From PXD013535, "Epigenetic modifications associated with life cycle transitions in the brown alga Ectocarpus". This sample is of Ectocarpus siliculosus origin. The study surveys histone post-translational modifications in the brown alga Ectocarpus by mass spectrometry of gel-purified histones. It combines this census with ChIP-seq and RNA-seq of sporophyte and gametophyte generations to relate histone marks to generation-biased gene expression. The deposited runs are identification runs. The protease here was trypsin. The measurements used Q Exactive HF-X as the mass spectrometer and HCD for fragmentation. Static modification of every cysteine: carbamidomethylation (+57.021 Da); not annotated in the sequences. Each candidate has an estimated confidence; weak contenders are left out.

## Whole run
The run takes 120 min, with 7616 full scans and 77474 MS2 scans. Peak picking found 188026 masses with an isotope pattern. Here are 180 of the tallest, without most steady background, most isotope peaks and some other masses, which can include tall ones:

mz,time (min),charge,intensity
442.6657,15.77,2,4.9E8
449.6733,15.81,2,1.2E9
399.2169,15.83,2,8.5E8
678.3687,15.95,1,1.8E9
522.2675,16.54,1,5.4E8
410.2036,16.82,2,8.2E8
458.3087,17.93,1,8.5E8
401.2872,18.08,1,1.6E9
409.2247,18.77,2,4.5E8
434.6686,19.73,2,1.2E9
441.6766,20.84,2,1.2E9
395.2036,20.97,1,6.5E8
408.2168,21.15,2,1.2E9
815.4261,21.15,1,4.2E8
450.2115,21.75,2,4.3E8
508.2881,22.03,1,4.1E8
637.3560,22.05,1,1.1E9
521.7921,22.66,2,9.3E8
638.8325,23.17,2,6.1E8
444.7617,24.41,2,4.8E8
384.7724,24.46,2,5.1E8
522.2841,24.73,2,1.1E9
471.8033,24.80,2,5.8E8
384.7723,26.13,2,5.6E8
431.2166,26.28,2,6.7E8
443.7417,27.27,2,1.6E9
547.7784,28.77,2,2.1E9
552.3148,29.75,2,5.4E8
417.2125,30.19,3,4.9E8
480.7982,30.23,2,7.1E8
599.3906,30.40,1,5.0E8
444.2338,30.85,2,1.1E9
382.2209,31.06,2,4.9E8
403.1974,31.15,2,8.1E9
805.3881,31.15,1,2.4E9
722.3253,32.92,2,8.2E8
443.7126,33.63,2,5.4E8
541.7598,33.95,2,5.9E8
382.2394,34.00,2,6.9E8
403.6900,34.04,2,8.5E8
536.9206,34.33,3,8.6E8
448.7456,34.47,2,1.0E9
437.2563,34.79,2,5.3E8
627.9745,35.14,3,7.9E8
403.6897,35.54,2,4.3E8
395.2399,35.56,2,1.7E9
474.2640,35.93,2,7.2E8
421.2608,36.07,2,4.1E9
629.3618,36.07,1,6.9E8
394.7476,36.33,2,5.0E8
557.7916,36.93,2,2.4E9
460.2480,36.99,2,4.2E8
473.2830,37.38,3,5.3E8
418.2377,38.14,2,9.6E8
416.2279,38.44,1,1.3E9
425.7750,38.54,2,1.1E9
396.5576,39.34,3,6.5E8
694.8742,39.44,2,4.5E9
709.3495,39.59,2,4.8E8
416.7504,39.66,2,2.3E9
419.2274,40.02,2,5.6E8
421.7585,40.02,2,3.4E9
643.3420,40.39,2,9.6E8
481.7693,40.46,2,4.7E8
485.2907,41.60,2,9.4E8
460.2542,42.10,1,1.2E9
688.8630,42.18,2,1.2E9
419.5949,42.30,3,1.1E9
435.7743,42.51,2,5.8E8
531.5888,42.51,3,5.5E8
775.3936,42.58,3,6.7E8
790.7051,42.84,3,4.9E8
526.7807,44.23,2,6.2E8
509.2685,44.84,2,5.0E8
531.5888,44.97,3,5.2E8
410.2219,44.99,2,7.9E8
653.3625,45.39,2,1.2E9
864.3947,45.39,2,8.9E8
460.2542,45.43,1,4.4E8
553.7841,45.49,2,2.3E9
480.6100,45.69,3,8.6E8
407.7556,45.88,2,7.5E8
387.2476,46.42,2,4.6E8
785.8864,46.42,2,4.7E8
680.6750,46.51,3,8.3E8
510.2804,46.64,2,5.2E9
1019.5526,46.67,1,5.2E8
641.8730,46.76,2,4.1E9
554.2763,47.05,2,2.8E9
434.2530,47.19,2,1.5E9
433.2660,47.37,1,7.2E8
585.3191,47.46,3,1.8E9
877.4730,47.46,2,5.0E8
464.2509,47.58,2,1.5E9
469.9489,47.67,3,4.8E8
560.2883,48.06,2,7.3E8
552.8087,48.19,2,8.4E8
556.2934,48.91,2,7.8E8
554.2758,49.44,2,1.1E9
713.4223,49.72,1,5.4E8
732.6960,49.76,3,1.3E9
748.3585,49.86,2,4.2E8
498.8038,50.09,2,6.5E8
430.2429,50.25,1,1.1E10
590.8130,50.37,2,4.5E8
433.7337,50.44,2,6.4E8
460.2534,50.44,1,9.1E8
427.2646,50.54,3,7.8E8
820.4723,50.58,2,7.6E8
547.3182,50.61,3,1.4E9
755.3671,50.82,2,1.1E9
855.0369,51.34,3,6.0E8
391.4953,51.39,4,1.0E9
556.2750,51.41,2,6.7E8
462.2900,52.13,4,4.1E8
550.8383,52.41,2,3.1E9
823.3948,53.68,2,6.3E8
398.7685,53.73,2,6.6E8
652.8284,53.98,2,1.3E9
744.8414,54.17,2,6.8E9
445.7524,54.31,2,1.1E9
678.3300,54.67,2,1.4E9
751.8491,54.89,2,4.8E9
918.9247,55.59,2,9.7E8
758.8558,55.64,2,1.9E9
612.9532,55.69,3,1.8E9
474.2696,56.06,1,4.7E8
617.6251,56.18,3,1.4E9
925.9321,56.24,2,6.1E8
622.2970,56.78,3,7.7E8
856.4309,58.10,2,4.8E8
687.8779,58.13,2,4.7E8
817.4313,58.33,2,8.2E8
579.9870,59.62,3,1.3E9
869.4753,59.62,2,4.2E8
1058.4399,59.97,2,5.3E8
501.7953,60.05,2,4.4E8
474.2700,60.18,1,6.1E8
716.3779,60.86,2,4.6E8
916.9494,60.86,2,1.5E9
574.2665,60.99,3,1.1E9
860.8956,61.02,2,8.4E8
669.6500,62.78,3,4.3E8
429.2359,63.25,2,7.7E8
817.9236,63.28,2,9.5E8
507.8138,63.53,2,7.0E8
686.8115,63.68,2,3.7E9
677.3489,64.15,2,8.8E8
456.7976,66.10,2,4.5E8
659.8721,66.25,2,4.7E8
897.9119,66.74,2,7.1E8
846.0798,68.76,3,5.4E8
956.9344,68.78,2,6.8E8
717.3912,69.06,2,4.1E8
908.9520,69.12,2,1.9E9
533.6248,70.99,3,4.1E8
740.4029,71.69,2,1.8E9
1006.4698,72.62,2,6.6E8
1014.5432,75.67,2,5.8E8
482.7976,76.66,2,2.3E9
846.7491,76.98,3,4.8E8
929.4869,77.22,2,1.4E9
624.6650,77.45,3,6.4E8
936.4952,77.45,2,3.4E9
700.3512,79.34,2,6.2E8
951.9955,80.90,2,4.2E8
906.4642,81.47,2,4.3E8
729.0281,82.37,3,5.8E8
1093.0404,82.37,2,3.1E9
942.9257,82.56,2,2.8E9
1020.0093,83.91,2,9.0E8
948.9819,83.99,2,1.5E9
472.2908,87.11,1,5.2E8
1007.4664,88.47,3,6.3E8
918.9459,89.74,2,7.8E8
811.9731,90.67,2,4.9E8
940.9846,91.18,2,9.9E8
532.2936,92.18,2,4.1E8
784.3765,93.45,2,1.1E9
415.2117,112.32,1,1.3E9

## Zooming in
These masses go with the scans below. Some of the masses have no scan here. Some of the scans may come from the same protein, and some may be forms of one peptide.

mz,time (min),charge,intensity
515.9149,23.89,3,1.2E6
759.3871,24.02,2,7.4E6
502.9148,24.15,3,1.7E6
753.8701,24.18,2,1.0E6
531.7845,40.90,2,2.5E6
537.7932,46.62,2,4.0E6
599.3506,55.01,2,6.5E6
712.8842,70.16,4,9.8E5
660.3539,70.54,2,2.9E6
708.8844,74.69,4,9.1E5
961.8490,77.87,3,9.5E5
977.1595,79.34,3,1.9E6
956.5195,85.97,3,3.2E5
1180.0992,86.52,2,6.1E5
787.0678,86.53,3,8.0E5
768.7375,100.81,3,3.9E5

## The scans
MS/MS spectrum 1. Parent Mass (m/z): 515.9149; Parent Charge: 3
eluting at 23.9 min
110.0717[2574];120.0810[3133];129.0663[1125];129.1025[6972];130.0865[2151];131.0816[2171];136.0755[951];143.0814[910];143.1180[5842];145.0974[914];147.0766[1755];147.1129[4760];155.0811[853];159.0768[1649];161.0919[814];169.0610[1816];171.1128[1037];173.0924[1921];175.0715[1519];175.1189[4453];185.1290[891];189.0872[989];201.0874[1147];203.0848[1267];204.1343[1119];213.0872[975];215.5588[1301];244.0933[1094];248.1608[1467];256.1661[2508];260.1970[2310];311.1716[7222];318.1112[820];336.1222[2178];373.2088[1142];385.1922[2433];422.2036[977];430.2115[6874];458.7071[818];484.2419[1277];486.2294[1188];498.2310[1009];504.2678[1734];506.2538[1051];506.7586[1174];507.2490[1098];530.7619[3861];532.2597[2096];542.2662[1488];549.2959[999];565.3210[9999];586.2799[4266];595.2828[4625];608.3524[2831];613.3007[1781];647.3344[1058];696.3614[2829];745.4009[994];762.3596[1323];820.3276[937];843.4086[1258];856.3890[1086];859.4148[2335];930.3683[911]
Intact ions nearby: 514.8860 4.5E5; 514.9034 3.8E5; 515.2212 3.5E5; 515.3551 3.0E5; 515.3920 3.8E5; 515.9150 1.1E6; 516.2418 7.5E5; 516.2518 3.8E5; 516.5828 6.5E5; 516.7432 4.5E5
Peak assignments: y1 = 147.1129; y2 = 260.1970; y5 = 608.3524; y6++ = 373.2088; y9++ = 530.7619; y10++ = 595.2828; b3 = 244.0933; y1-H2O = 129.1025; y1-NH3 = 130.0865; y7-NH3 = 843.4086; y10-H2O++ = 586.2799; b2-H2O = 169.0610; a2 = 159.0768; immonium H = 110.0717
Best candidate: EGGIEAEDHPNHLK (0.99)
Protein: ND11 homolog, NADH dehydrogenase (Ubiquinone) subunit 11 (ND11, D8LJZ5)

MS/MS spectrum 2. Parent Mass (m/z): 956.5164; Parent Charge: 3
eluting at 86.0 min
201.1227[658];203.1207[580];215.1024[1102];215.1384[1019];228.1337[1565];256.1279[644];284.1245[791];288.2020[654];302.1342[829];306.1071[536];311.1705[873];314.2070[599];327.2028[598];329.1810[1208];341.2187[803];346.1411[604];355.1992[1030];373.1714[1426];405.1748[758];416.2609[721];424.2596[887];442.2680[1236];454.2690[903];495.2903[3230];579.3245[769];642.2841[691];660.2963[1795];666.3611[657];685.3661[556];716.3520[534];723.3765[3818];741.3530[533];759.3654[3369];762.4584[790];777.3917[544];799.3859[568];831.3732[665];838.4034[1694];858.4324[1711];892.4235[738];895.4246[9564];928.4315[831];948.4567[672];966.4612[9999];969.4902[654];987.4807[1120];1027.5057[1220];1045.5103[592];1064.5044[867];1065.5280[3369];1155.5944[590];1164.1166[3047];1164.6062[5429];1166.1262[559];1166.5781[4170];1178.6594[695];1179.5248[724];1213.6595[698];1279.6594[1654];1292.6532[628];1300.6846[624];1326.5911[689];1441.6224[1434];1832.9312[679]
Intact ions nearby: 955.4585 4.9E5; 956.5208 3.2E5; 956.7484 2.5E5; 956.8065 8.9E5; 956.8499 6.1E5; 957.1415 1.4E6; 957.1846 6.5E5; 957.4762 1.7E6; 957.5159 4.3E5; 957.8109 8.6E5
Peak assignments: y3 = 341.2187; y5 = 495.2903; y8 = 762.4584; y12 = 1213.6595; y13 = 1300.6846; y22++ = 1164.1166; b2 = 228.1337; b3 = 329.1810; b4 = 442.2680; y22-NH3++ = 1155.5944; b3-H2O = 311.1705; b4-H2O = 424.2596
Best candidate: VQTLVPLTLNMDELSHSQVGPIPGPPK (0.90)
Protein: ND11 homolog, NADH dehydrogenase (Ubiquinone) subunit 11 (ND11, D8LJZ5)

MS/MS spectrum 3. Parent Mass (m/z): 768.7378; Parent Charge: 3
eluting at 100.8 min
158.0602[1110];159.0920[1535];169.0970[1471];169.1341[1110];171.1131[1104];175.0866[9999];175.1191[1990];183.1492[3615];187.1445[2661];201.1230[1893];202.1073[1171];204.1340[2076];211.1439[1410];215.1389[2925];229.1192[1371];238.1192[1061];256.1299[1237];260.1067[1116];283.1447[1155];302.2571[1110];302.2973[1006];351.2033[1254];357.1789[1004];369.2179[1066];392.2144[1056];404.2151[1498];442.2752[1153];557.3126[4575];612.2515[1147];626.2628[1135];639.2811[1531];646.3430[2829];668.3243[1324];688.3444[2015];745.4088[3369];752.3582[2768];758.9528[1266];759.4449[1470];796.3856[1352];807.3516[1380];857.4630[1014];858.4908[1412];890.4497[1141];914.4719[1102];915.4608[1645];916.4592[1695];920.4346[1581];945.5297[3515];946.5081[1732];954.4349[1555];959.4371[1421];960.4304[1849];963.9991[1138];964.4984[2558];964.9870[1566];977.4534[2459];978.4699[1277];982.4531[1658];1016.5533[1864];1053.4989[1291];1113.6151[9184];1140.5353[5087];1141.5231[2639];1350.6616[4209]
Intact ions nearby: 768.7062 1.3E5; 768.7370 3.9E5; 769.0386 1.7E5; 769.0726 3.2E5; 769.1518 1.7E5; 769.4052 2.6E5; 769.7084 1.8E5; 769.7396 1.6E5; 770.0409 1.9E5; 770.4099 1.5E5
Peak assignments: y2 = 204.1340; y4 = 404.2151; y6 = 646.3430; y7 = 745.4088; y8 = 858.4908; y9 = 945.5297; y10 = 1016.5533; y11 = 1113.6151; y11++ = 557.3126; y19++ = 963.9991; b2 = 215.1389; b7 = 807.3516; b8 = 920.4346; b9 = 977.4534; b9-H2O = 959.4371; b9-NH3 = 960.4304; a2 = 187.1445; int PAS-H2O = 238.1192; int PAS = 256.1299; int ENL = 357.1789; y19++ isotope = 964.4984
Best candidate: LTYDAENLGLTPASLVELAEGK (0.99)
Protein: ND11 homolog, NADH dehydrogenase (Ubiquinone) subunit 11 (ND11, D8LJZ5)

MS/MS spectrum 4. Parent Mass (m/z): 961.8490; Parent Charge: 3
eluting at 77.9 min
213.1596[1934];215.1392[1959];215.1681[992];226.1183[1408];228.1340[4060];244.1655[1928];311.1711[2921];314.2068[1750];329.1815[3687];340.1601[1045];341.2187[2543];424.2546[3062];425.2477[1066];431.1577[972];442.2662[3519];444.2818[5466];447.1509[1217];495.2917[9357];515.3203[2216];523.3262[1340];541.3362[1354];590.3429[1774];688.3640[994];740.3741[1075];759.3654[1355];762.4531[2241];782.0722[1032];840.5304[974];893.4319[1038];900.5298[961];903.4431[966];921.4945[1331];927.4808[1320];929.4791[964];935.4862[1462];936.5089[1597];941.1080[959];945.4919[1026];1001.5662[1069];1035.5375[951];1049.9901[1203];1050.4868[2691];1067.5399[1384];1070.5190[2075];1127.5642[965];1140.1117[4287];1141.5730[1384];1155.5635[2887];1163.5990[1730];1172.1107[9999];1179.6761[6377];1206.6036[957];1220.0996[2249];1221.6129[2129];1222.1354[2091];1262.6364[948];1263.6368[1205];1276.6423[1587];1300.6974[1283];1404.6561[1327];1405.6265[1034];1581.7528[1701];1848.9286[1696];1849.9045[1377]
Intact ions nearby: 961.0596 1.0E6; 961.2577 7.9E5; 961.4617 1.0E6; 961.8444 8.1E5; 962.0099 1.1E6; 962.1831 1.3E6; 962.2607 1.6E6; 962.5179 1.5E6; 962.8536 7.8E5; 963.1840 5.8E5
Compared with scan 2, the neutral mass is about 16.00 Da heavier. Recurring here: scan 2's b2, b3, b4, y3, y5, y8 and y13. Moved by the same mass, divided by the ion's charge: scan 2's y22++ to 1172.1107.
Peak assignments: y2 = 244.1655; y3 = 341.2187; y5 = 495.2917; y8 = 762.4531; y13 = 1300.6974; y22++ = 1172.1107; b2 = 228.1340; b3 = 329.1815; b4 = 442.2662; b5 = 541.3362; y22-CH4SO++ = 1140.1117; y22-NH3++ = 1163.5990; b3-H2O = 311.1711; b4-H2O = 424.2546; b5-H2O = 523.3262; b24-NH3++ = 1263.6368; int TLV = 314.2068
Best candidate: VQTLVPLTLNM[Oxidation]DELSHSQVGPIPGPPK (0.90)
Protein: ND11 homolog, NADH dehydrogenase (Ubiquinone) subunit 11 (ND11, D8LJZ5)

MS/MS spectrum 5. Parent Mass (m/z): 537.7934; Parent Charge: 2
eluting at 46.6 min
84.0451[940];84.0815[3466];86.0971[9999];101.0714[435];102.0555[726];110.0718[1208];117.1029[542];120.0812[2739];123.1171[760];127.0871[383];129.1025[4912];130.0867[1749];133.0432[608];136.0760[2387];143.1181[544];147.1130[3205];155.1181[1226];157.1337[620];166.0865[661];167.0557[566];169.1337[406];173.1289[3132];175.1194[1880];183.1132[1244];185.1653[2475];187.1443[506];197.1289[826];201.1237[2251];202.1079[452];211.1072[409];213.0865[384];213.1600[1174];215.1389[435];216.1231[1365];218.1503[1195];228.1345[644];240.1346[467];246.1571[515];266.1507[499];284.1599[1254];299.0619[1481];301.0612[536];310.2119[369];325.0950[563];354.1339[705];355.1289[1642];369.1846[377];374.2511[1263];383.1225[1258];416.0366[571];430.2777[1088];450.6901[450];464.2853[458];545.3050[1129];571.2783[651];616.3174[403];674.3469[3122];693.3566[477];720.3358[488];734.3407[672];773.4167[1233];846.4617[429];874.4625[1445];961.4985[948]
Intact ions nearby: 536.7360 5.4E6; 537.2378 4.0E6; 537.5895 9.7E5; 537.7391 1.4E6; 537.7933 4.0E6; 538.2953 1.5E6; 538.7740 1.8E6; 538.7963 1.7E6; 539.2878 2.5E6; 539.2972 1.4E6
Peak assignments: y1 = 175.1194; y2 = 246.1571; y4 = 430.2777; y5 = 545.3050; y6 = 674.3469; y7 = 773.4167; y8 = 874.4625; y9 = 961.4985; b2 = 201.1237; b2-H2O = 183.1132; b3-H2O = 284.1599; a2 = 173.1289; immonium E-H2O = 84.0451; immonium L/I = 86.0971; immonium E = 102.0555
Best candidate: LSTVEDALAR (0.99)
Protein: Heat shock protein 70 (Hsp, D8LCN8)

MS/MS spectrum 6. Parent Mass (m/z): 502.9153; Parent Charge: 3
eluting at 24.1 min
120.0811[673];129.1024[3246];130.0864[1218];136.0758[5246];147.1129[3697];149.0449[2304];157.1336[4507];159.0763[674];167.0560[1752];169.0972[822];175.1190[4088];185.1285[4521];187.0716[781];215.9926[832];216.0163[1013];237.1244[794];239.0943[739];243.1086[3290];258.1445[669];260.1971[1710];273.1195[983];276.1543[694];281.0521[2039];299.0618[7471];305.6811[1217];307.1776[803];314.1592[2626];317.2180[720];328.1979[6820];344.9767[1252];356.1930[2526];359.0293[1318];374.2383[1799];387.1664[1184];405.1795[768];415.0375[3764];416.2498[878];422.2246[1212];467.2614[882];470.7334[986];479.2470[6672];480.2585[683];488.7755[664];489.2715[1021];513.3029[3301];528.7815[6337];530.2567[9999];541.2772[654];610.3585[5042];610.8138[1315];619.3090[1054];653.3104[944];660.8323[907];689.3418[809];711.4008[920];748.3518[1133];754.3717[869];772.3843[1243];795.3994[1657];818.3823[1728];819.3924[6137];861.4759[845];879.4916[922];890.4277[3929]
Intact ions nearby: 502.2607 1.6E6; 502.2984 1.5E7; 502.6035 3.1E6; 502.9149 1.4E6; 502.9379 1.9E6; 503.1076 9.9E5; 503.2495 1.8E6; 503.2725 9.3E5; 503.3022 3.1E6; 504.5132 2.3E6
Peak assignments: y1 = 175.1190; y5++ = 307.1776; y7++ = 422.2246; y8++ = 479.2470; y9++ = 528.7815; y11++ = 660.8323; y12++ = 689.3418; b2 = 187.0716; y8-NH3++ = 470.7334; a2 = 159.0763; immonium Y = 136.0758
Best candidate: EGTYVNTEGRPQR (0.85)
Protein: ND11 homolog, NADH dehydrogenase (Ubiquinone) subunit 11 (ND11, D8LJZ5)

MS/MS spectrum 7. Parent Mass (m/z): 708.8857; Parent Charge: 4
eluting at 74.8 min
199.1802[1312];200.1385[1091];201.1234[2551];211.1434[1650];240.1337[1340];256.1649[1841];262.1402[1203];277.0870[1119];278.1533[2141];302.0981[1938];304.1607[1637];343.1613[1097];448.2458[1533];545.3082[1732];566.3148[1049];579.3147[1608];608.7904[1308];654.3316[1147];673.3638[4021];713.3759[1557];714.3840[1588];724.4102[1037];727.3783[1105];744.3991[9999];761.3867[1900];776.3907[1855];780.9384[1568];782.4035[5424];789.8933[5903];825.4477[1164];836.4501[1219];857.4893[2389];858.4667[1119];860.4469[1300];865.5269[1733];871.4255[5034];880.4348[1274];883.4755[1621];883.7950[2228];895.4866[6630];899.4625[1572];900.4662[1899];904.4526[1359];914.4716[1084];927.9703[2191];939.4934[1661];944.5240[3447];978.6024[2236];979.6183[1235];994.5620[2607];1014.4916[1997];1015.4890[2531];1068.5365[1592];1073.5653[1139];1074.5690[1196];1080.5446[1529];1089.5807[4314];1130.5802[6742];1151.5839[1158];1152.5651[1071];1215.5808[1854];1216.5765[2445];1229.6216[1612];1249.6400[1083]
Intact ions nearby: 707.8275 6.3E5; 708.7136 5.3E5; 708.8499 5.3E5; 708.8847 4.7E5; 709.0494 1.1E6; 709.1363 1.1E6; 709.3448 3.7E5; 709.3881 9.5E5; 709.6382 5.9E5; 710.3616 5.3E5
Peak assignments: y2 = 278.1533; y14++ = 761.3867; y15++ = 789.8933; y16++ = 871.4255; y17++ = 927.9703; y20++ = 1089.5807; y25+++ = 883.4755; b3 = 256.1649; b9 = 865.5269; b10 = 978.6024; int AAAE = 343.1613
Best candidate: ALAAAEKPLILYGSAVLERDDSASIMK (0.90)
Protein: ND11 homolog, NADH dehydrogenase (Ubiquinone) subunit 11 (ND11, D8LJZ5)
Likely interfering peptide: TVM[Oxidation]ENFVAFVDK [z=2] - b2 = 201.1234; y2 = 262.1402; y5 = 579.3147; y7 = 825.4477; y8 = 939.4934; y9 = 1068.5365; y10 = 1215.5808

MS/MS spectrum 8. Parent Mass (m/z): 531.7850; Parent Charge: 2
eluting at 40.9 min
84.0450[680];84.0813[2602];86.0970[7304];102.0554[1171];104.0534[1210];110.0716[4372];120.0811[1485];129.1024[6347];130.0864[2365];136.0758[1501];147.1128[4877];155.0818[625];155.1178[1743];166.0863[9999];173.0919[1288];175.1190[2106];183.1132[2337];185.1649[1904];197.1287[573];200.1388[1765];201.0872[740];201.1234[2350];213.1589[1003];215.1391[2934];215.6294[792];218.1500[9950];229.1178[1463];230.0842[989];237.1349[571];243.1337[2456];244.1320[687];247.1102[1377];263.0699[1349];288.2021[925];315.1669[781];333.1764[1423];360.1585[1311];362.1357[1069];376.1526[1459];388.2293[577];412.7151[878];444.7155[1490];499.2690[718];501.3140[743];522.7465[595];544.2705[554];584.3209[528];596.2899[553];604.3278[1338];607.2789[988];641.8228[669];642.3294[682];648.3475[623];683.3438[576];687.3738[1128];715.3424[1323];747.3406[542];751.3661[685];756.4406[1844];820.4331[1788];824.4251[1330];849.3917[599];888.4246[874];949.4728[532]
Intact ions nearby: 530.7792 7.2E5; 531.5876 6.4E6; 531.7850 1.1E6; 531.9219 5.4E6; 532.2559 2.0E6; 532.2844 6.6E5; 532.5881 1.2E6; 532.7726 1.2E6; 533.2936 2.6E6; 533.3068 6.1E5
Peak assignments: y1 = 175.1190; y3 = 388.2293; y4 = 501.3140; y5 = 648.3475; y7 = 820.4331; y8 = 949.4728; b2 = 243.1337; a2 = 215.1391; immonium E-H2O = 84.0450; immonium L/I = 86.0970; immonium E = 102.0554; immonium M = 104.0534
Best candidate: LEATM[Oxidation]LNVR (0.99)
Protein: ND11 homolog, NADH dehydrogenase (Ubiquinone) subunit 11 (ND11, D8LJZ5)
Likely interfering peptide: VM[Oxidation]DLMVHM[Oxidation]ATVDAK [z=3] - y1 = 147.1128; y2 = 218.1500; b2 = 247.1102; y3 = 333.1764; b3 = 362.1357; y6 = 604.3278; y7 = 751.3661; y8 = 888.4246

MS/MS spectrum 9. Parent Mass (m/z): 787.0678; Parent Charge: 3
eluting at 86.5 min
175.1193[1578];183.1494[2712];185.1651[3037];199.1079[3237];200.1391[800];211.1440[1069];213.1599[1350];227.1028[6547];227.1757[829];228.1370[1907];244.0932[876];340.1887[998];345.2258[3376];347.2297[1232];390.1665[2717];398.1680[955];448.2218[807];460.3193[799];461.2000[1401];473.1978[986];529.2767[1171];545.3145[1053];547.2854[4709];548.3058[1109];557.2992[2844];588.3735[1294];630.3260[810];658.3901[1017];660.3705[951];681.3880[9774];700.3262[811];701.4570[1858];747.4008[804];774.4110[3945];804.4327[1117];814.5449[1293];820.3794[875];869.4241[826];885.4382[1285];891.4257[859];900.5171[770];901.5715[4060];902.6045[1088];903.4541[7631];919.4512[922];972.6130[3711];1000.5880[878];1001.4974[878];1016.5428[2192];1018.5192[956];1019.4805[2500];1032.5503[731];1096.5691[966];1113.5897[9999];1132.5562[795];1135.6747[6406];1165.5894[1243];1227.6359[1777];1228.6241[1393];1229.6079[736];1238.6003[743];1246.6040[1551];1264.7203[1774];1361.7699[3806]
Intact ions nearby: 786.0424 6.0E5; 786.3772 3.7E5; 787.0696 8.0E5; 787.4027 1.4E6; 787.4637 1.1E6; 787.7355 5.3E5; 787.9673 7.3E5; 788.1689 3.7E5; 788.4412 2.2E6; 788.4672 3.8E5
Peak assignments: y1 = 175.1193; y3 = 345.2258; y6 = 660.3705; y7 = 774.4110; y8 = 903.4541; y9 = 1016.5428; y10 = 1113.5897; y10++ = 557.2992; y11 = 1227.6359; b5 = 448.2218; b6 = 547.2854; b9 = 820.3794; b10 = 891.4257; b11 = 1019.4805; b12 = 1132.5562; b13 = 1246.6040; y8-H2O = 885.4382; y10-NH3 = 1096.5691; b6-H2O = 529.2767; b7-H2O = 630.3260; int GDA = 244.0932; int PIE = 340.1887
Best candidate: VGSFGVTGDAQLNPIENLSDGLR (0.99)
Protein: Flagellar associated protein (Esi_0224_0021, D8LIR7)

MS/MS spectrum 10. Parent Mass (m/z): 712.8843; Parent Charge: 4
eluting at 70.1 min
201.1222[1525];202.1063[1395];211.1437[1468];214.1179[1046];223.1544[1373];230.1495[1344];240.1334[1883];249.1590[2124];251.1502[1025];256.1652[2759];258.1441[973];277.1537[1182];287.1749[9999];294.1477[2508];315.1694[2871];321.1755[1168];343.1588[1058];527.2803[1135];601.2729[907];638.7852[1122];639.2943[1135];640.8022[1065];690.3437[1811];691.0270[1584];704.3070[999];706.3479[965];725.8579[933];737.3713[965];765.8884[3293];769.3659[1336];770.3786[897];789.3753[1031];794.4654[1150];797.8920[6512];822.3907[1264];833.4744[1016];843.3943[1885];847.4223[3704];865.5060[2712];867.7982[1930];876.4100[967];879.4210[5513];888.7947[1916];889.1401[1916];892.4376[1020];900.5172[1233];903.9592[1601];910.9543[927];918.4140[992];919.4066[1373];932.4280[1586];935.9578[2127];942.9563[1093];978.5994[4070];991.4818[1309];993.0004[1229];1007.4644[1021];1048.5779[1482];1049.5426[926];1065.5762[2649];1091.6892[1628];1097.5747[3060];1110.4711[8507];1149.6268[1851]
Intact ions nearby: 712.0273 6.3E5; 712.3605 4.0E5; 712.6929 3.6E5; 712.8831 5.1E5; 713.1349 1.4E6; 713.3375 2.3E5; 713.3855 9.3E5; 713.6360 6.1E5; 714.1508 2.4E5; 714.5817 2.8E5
Relative to scan 7, this peptide measures about 15.99 Da heavier. The peaks in common include that scan's b3 and b10. Moved by the same mass, divided by the ion's charge: that scan's y2 to 294.1477, y14++ to 769.3659, y15++ to 797.8920, y16++ to 879.4210, y17++ to 935.9578.
Peak assignments: y2 = 294.1477; y11++ = 640.8022; y12++ = 690.3437; y13++ = 725.8579; y14++ = 769.3659; y15++ = 797.8920; y16++ = 879.4210; y17++ = 935.9578; y20++ = 1097.5747; y25+++ = 888.7947; b3 = 256.1652; b6 = 527.2803; b9 = 865.5060; b10 = 978.5994; b11 = 1091.6892; y2-CH4SO = 230.1495; y15-CH4SO++ = 765.8884; y15-NH3++ = 789.3753; y16-CH4SO++ = 847.4223; y17-CH4SO++ = 903.9592; y20-CH4SO++ = 1065.5762; int AAA = 214.1179; int SAV-H2O = 240.1334; int SAV = 258.1441; int AAAE = 343.1588
Best candidate: ALAAAEKPLILYGSAVLERDDSASIM[Oxidation]K (0.99)
Protein: ND11 homolog, NADH dehydrogenase (Ubiquinone) subunit 11 (ND11, D8LJZ5)

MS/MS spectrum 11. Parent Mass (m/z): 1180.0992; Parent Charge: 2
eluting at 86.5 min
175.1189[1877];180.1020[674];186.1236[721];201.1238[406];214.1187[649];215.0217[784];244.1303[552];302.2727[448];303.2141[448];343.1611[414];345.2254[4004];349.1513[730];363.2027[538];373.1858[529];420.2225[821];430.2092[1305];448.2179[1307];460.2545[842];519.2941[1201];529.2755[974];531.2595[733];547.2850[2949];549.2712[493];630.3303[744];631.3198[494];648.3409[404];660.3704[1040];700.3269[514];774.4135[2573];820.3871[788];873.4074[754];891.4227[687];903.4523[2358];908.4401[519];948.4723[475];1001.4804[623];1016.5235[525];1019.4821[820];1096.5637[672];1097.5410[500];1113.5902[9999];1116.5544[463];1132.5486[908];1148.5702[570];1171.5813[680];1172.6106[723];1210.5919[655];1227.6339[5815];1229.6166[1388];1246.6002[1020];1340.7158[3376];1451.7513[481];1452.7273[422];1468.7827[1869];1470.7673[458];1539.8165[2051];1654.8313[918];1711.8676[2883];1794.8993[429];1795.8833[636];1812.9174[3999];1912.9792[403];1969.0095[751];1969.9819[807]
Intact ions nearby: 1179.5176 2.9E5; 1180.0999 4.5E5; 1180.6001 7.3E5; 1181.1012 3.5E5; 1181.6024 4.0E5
Same neutral mass as scan 9, in a different charge state and at about the same time. Shared peaks include scan 9's b13, y1, y3, y6, y7, y8, y10 and y11.
Peak assignments: y1 = 175.1189; y3 = 345.2254; y4 = 460.2545; y6 = 660.3704; y7 = 774.4135; y8 = 903.4523; y10 = 1113.5902; y11 = 1227.6339; y12 = 1340.7158; y13 = 1468.7827; y14 = 1539.8165; y15 = 1654.8313; y16 = 1711.8676; y19 = 1969.0095; b3 = 244.1303; b5 = 448.2179; b6 = 547.2850; b7 = 648.3409; b9 = 820.3871; b10 = 891.4227; b11 = 1019.4821; b13 = 1246.6002; b18 = 1812.9174; y10-NH3 = 1096.5637; y11-NH3 = 1210.5919; y13-NH3 = 1451.7513; b4-H2O = 373.1858; b5-H2O = 430.2092; b6-H2O = 529.2755; b7-H2O = 630.3303; b10-H2O = 873.4074; b11-H2O = 1001.4804; b18-H2O = 1794.8993; b18-NH3 = 1795.8833; a5 = 420.2225; a6 = 519.2941; precursor-NH3++ = 1171.5813; int VT = 201.1238; int GSFG = 349.1513
Best candidate: VGSFGVTGDAQLNPIENLSDGLR (0.99)
Protein: Flagellar associated protein (Esi_0224_0021, D8LIR7)

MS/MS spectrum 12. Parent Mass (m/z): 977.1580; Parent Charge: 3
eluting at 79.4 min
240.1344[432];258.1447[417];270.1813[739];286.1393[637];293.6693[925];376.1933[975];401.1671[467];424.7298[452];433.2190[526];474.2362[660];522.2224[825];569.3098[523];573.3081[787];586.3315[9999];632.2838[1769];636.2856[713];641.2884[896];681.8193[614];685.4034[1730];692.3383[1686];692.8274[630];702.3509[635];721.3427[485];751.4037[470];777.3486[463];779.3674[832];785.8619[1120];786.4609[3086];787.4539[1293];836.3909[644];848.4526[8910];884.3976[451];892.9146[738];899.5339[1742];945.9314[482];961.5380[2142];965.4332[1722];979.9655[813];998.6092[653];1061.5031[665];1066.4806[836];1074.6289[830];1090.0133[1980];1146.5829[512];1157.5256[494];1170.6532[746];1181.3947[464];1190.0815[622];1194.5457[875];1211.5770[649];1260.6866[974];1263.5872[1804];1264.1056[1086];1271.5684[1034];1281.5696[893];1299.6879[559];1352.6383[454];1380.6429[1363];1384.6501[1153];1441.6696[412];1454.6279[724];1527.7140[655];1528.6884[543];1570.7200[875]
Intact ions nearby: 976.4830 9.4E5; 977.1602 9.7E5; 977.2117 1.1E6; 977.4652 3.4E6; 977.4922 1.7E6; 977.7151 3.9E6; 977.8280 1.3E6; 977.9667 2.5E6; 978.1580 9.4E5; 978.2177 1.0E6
Peak assignments: y7 = 751.4037; y8 = 848.4526; y8++ = 424.7298; y9 = 961.5380; y10 = 1074.6289; y12 = 1260.6866; b3 = 270.1813; b11 = 1157.5256; b12 = 1271.5684; b12++ = 636.2856; b13 = 1384.6501; b13++ = 692.8274; b14 = 1441.6696; b14++ = 721.3427; b15 = 1570.7200; b15++ = 785.8619; b17++ = 892.9146; y2-H2O = 258.1447; b7-NH3 = 702.3509; b15-NH3++ = 777.3486; b17-NH3++ = 884.3976; int GEV = 286.1393; int GEVD = 401.1671; int PGATF = 474.2362; int PGATFV = 573.3081
Best candidate: AVVYQGTHGDENLGEVDALLPGATFVEK (0.90)
Protein: ND11 homolog, NADH dehydrogenase (Ubiquinone) subunit 11 (ND11, D8LJZ5)
Likely interfering peptide: RSYDGISGETQSVFSLGYGEDDDKEGDVLTVPLGSGR [z=4] - y4 = 376.1933; y6 = 586.3315; y7 = 685.4034; b6 = 692.3383; b7 = 779.3674; b8 = 836.3909; y9 = 899.5339; b9 = 965.4332; b10 = 1066.4806; y12 = 1170.6532; b11 = 1194.5457; b12 = 1281.5696; y13 = 1299.6879; b13 = 1380.6429; b14 = 1527.7140

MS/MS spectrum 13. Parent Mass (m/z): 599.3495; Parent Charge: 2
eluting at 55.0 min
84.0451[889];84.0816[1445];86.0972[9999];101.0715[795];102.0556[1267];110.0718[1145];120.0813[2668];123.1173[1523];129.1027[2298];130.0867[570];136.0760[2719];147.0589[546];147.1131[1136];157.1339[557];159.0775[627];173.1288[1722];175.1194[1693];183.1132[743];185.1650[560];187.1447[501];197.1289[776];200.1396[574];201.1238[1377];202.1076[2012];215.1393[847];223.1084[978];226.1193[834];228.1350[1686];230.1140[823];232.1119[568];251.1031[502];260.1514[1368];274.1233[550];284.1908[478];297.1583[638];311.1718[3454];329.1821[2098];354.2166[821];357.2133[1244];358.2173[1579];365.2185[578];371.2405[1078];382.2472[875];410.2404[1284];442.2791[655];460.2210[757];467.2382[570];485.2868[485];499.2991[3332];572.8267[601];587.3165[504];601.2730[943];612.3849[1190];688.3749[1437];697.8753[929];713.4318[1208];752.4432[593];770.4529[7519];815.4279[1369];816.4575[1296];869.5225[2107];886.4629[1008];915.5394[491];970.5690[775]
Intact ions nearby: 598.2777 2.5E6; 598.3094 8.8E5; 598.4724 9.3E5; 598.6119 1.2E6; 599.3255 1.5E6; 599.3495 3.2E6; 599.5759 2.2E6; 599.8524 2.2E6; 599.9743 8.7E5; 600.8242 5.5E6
Peak assignments: y1 = 175.1194; y3 = 371.2405; y4 = 442.2791; y5 = 499.2991; y6 = 612.3849; y7 = 713.4318; y8 = 770.4529; y9 = 869.5225; y10 = 970.5690; b3 = 228.1350; b4 = 329.1821; y3-NH3 = 354.2166; y8-H2O = 752.4432; b4-H2O = 311.1718; b5-H2O = 410.2404; a3 = 200.1396; int GT = 159.0775; int TV-CO = 173.1288; int TV-H2O = 183.1132; int LT-CO = 187.1447; int PV = 197.1289; int TV = 201.1238; int LT = 215.1393; int GAP = 226.1193; immonium L/I = 86.0972
Best candidate: GGLTVGTIGAPVR (0.99)
Protein: ND11 homolog, NADH dehydrogenase (Ubiquinone) subunit 11 (ND11, D8LJZ5)

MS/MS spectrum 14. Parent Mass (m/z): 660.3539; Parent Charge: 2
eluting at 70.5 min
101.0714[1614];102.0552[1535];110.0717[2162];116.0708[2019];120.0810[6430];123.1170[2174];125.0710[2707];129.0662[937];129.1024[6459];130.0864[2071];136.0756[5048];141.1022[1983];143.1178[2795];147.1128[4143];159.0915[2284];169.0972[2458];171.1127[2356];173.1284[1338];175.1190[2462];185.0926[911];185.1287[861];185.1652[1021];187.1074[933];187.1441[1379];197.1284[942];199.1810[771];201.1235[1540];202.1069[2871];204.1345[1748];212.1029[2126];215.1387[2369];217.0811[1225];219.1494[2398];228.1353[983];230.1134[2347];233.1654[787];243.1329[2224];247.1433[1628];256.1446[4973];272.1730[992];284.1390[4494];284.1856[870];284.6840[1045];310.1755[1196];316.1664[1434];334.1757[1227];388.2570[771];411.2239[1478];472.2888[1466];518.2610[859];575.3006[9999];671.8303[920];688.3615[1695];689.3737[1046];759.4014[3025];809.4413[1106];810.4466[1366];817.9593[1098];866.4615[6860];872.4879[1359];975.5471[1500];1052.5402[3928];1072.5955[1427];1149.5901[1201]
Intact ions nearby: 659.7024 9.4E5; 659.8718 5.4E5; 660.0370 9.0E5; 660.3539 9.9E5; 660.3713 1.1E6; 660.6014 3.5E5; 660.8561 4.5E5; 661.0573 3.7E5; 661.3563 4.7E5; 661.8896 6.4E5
Peak assignments: y1 = 147.1128; y2 = 310.1755; y3 = 411.2239; y7 = 809.4413; y8 = 866.4615; y9 = 1052.5402; y10 = 1149.5901; y10++ = 575.3006; b2 = 171.1127; y1-H2O = 129.1024; y1-NH3 = 130.0864; y9-NH3++ = 518.2610; a2 = 143.1178; immonium Y = 136.0756; immonium W = 159.0915
Best candidate: VAPWGGDILTYK (0.99)
Protein: Flagellar associated protein (Esi_0224_0021, D8LIR7)

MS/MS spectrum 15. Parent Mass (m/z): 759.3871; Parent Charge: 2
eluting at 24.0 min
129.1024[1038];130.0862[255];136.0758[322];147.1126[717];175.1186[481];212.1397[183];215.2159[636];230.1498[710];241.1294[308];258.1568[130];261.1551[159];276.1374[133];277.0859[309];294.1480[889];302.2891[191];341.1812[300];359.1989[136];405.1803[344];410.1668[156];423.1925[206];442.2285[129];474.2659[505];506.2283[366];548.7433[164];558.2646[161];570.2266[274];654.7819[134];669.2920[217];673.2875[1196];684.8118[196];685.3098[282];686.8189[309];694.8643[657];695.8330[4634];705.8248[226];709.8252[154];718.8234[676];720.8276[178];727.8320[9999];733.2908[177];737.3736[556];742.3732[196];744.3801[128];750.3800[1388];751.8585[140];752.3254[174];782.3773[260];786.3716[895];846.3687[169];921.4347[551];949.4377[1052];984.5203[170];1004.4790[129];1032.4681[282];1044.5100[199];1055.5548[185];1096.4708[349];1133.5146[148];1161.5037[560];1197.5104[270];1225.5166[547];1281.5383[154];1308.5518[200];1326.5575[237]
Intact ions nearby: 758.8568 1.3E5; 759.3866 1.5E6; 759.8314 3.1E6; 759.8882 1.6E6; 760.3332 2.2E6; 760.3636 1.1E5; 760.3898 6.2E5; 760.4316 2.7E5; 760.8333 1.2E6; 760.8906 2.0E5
Peak assignments: no assignments
Best candidate: unknown
Some peaks fit a peptide that may have been co-isolated: TREGNDLYM[Oxidation]EM[Oxidation]K [z=2] - y1 = 147.1126; b2 = 258.1568; y2 = 294.1480; y3 = 423.1925; b5 = 558.2646; y4 = 570.2266; b6 = 673.2875; y5 = 733.2908; b7 = 786.3716; y6 = 846.3687; b8 = 949.4377; b9 = 1096.4708; b10 = 1225.5166

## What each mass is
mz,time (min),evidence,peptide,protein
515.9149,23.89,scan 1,EGGIEAEDHPNHLK,ND11
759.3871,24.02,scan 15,no label,-
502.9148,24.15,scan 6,EGTYVNTEGRPQR,ND11
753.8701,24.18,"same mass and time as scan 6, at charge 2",EGTYVNTEGRPQR,ND11
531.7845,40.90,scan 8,LEATM[Oxidation]LNVR,ND11
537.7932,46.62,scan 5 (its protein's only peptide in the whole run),LSTVEDALAR,Hsp (rests on one peptide)
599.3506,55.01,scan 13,GGLTVGTIGAPVR,ND11
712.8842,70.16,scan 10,ALAAAEKPLILYGSAVLERDDSASIM[Oxidation]K,ND11
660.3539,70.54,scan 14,VAPWGGDILTYK,Flagellar associated protein (D8LIR7)
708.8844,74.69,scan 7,ALAAAEKPLILYGSAVLERDDSASIMK,ND11
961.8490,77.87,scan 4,VQTLVPLTLNM[Oxidation]DELSHSQVGPIPGPPK,ND11
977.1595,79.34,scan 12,AVVYQGTHGDENLGEVDALLPGATFVEK,ND11
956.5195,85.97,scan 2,VQTLVPLTLNMDELSHSQVGPIPGPPK,ND11
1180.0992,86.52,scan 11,VGSFGVTGDAQLNPIENLSDGLR,Flagellar associated protein (D8LIR7)
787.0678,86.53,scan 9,VGSFGVTGDAQLNPIENLSDGLR,Flagellar associated protein (D8LIR7)
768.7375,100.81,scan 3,LTYDAENLGLTPASLVELAEGK,ND11

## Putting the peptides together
- Scans 1, 2, 3, 4, 6, 7, 8, 10, 12 and 13: 8 peptides of ND11 homolog, NADH dehydrogenase (Ubiquinone) subunit 11 (ND11, D8LJZ5). These scans cover residues 236-249, 268-276, 284-318, 324-350, 421-461 and 502-528 of its 574 residues.
- Scans 9, 11 and 14: 2 peptides of Flagellar associated protein (Esi_0224_0021, D8LIR7). These scans cover residues 368-390 and 459-470 of its 481 residues.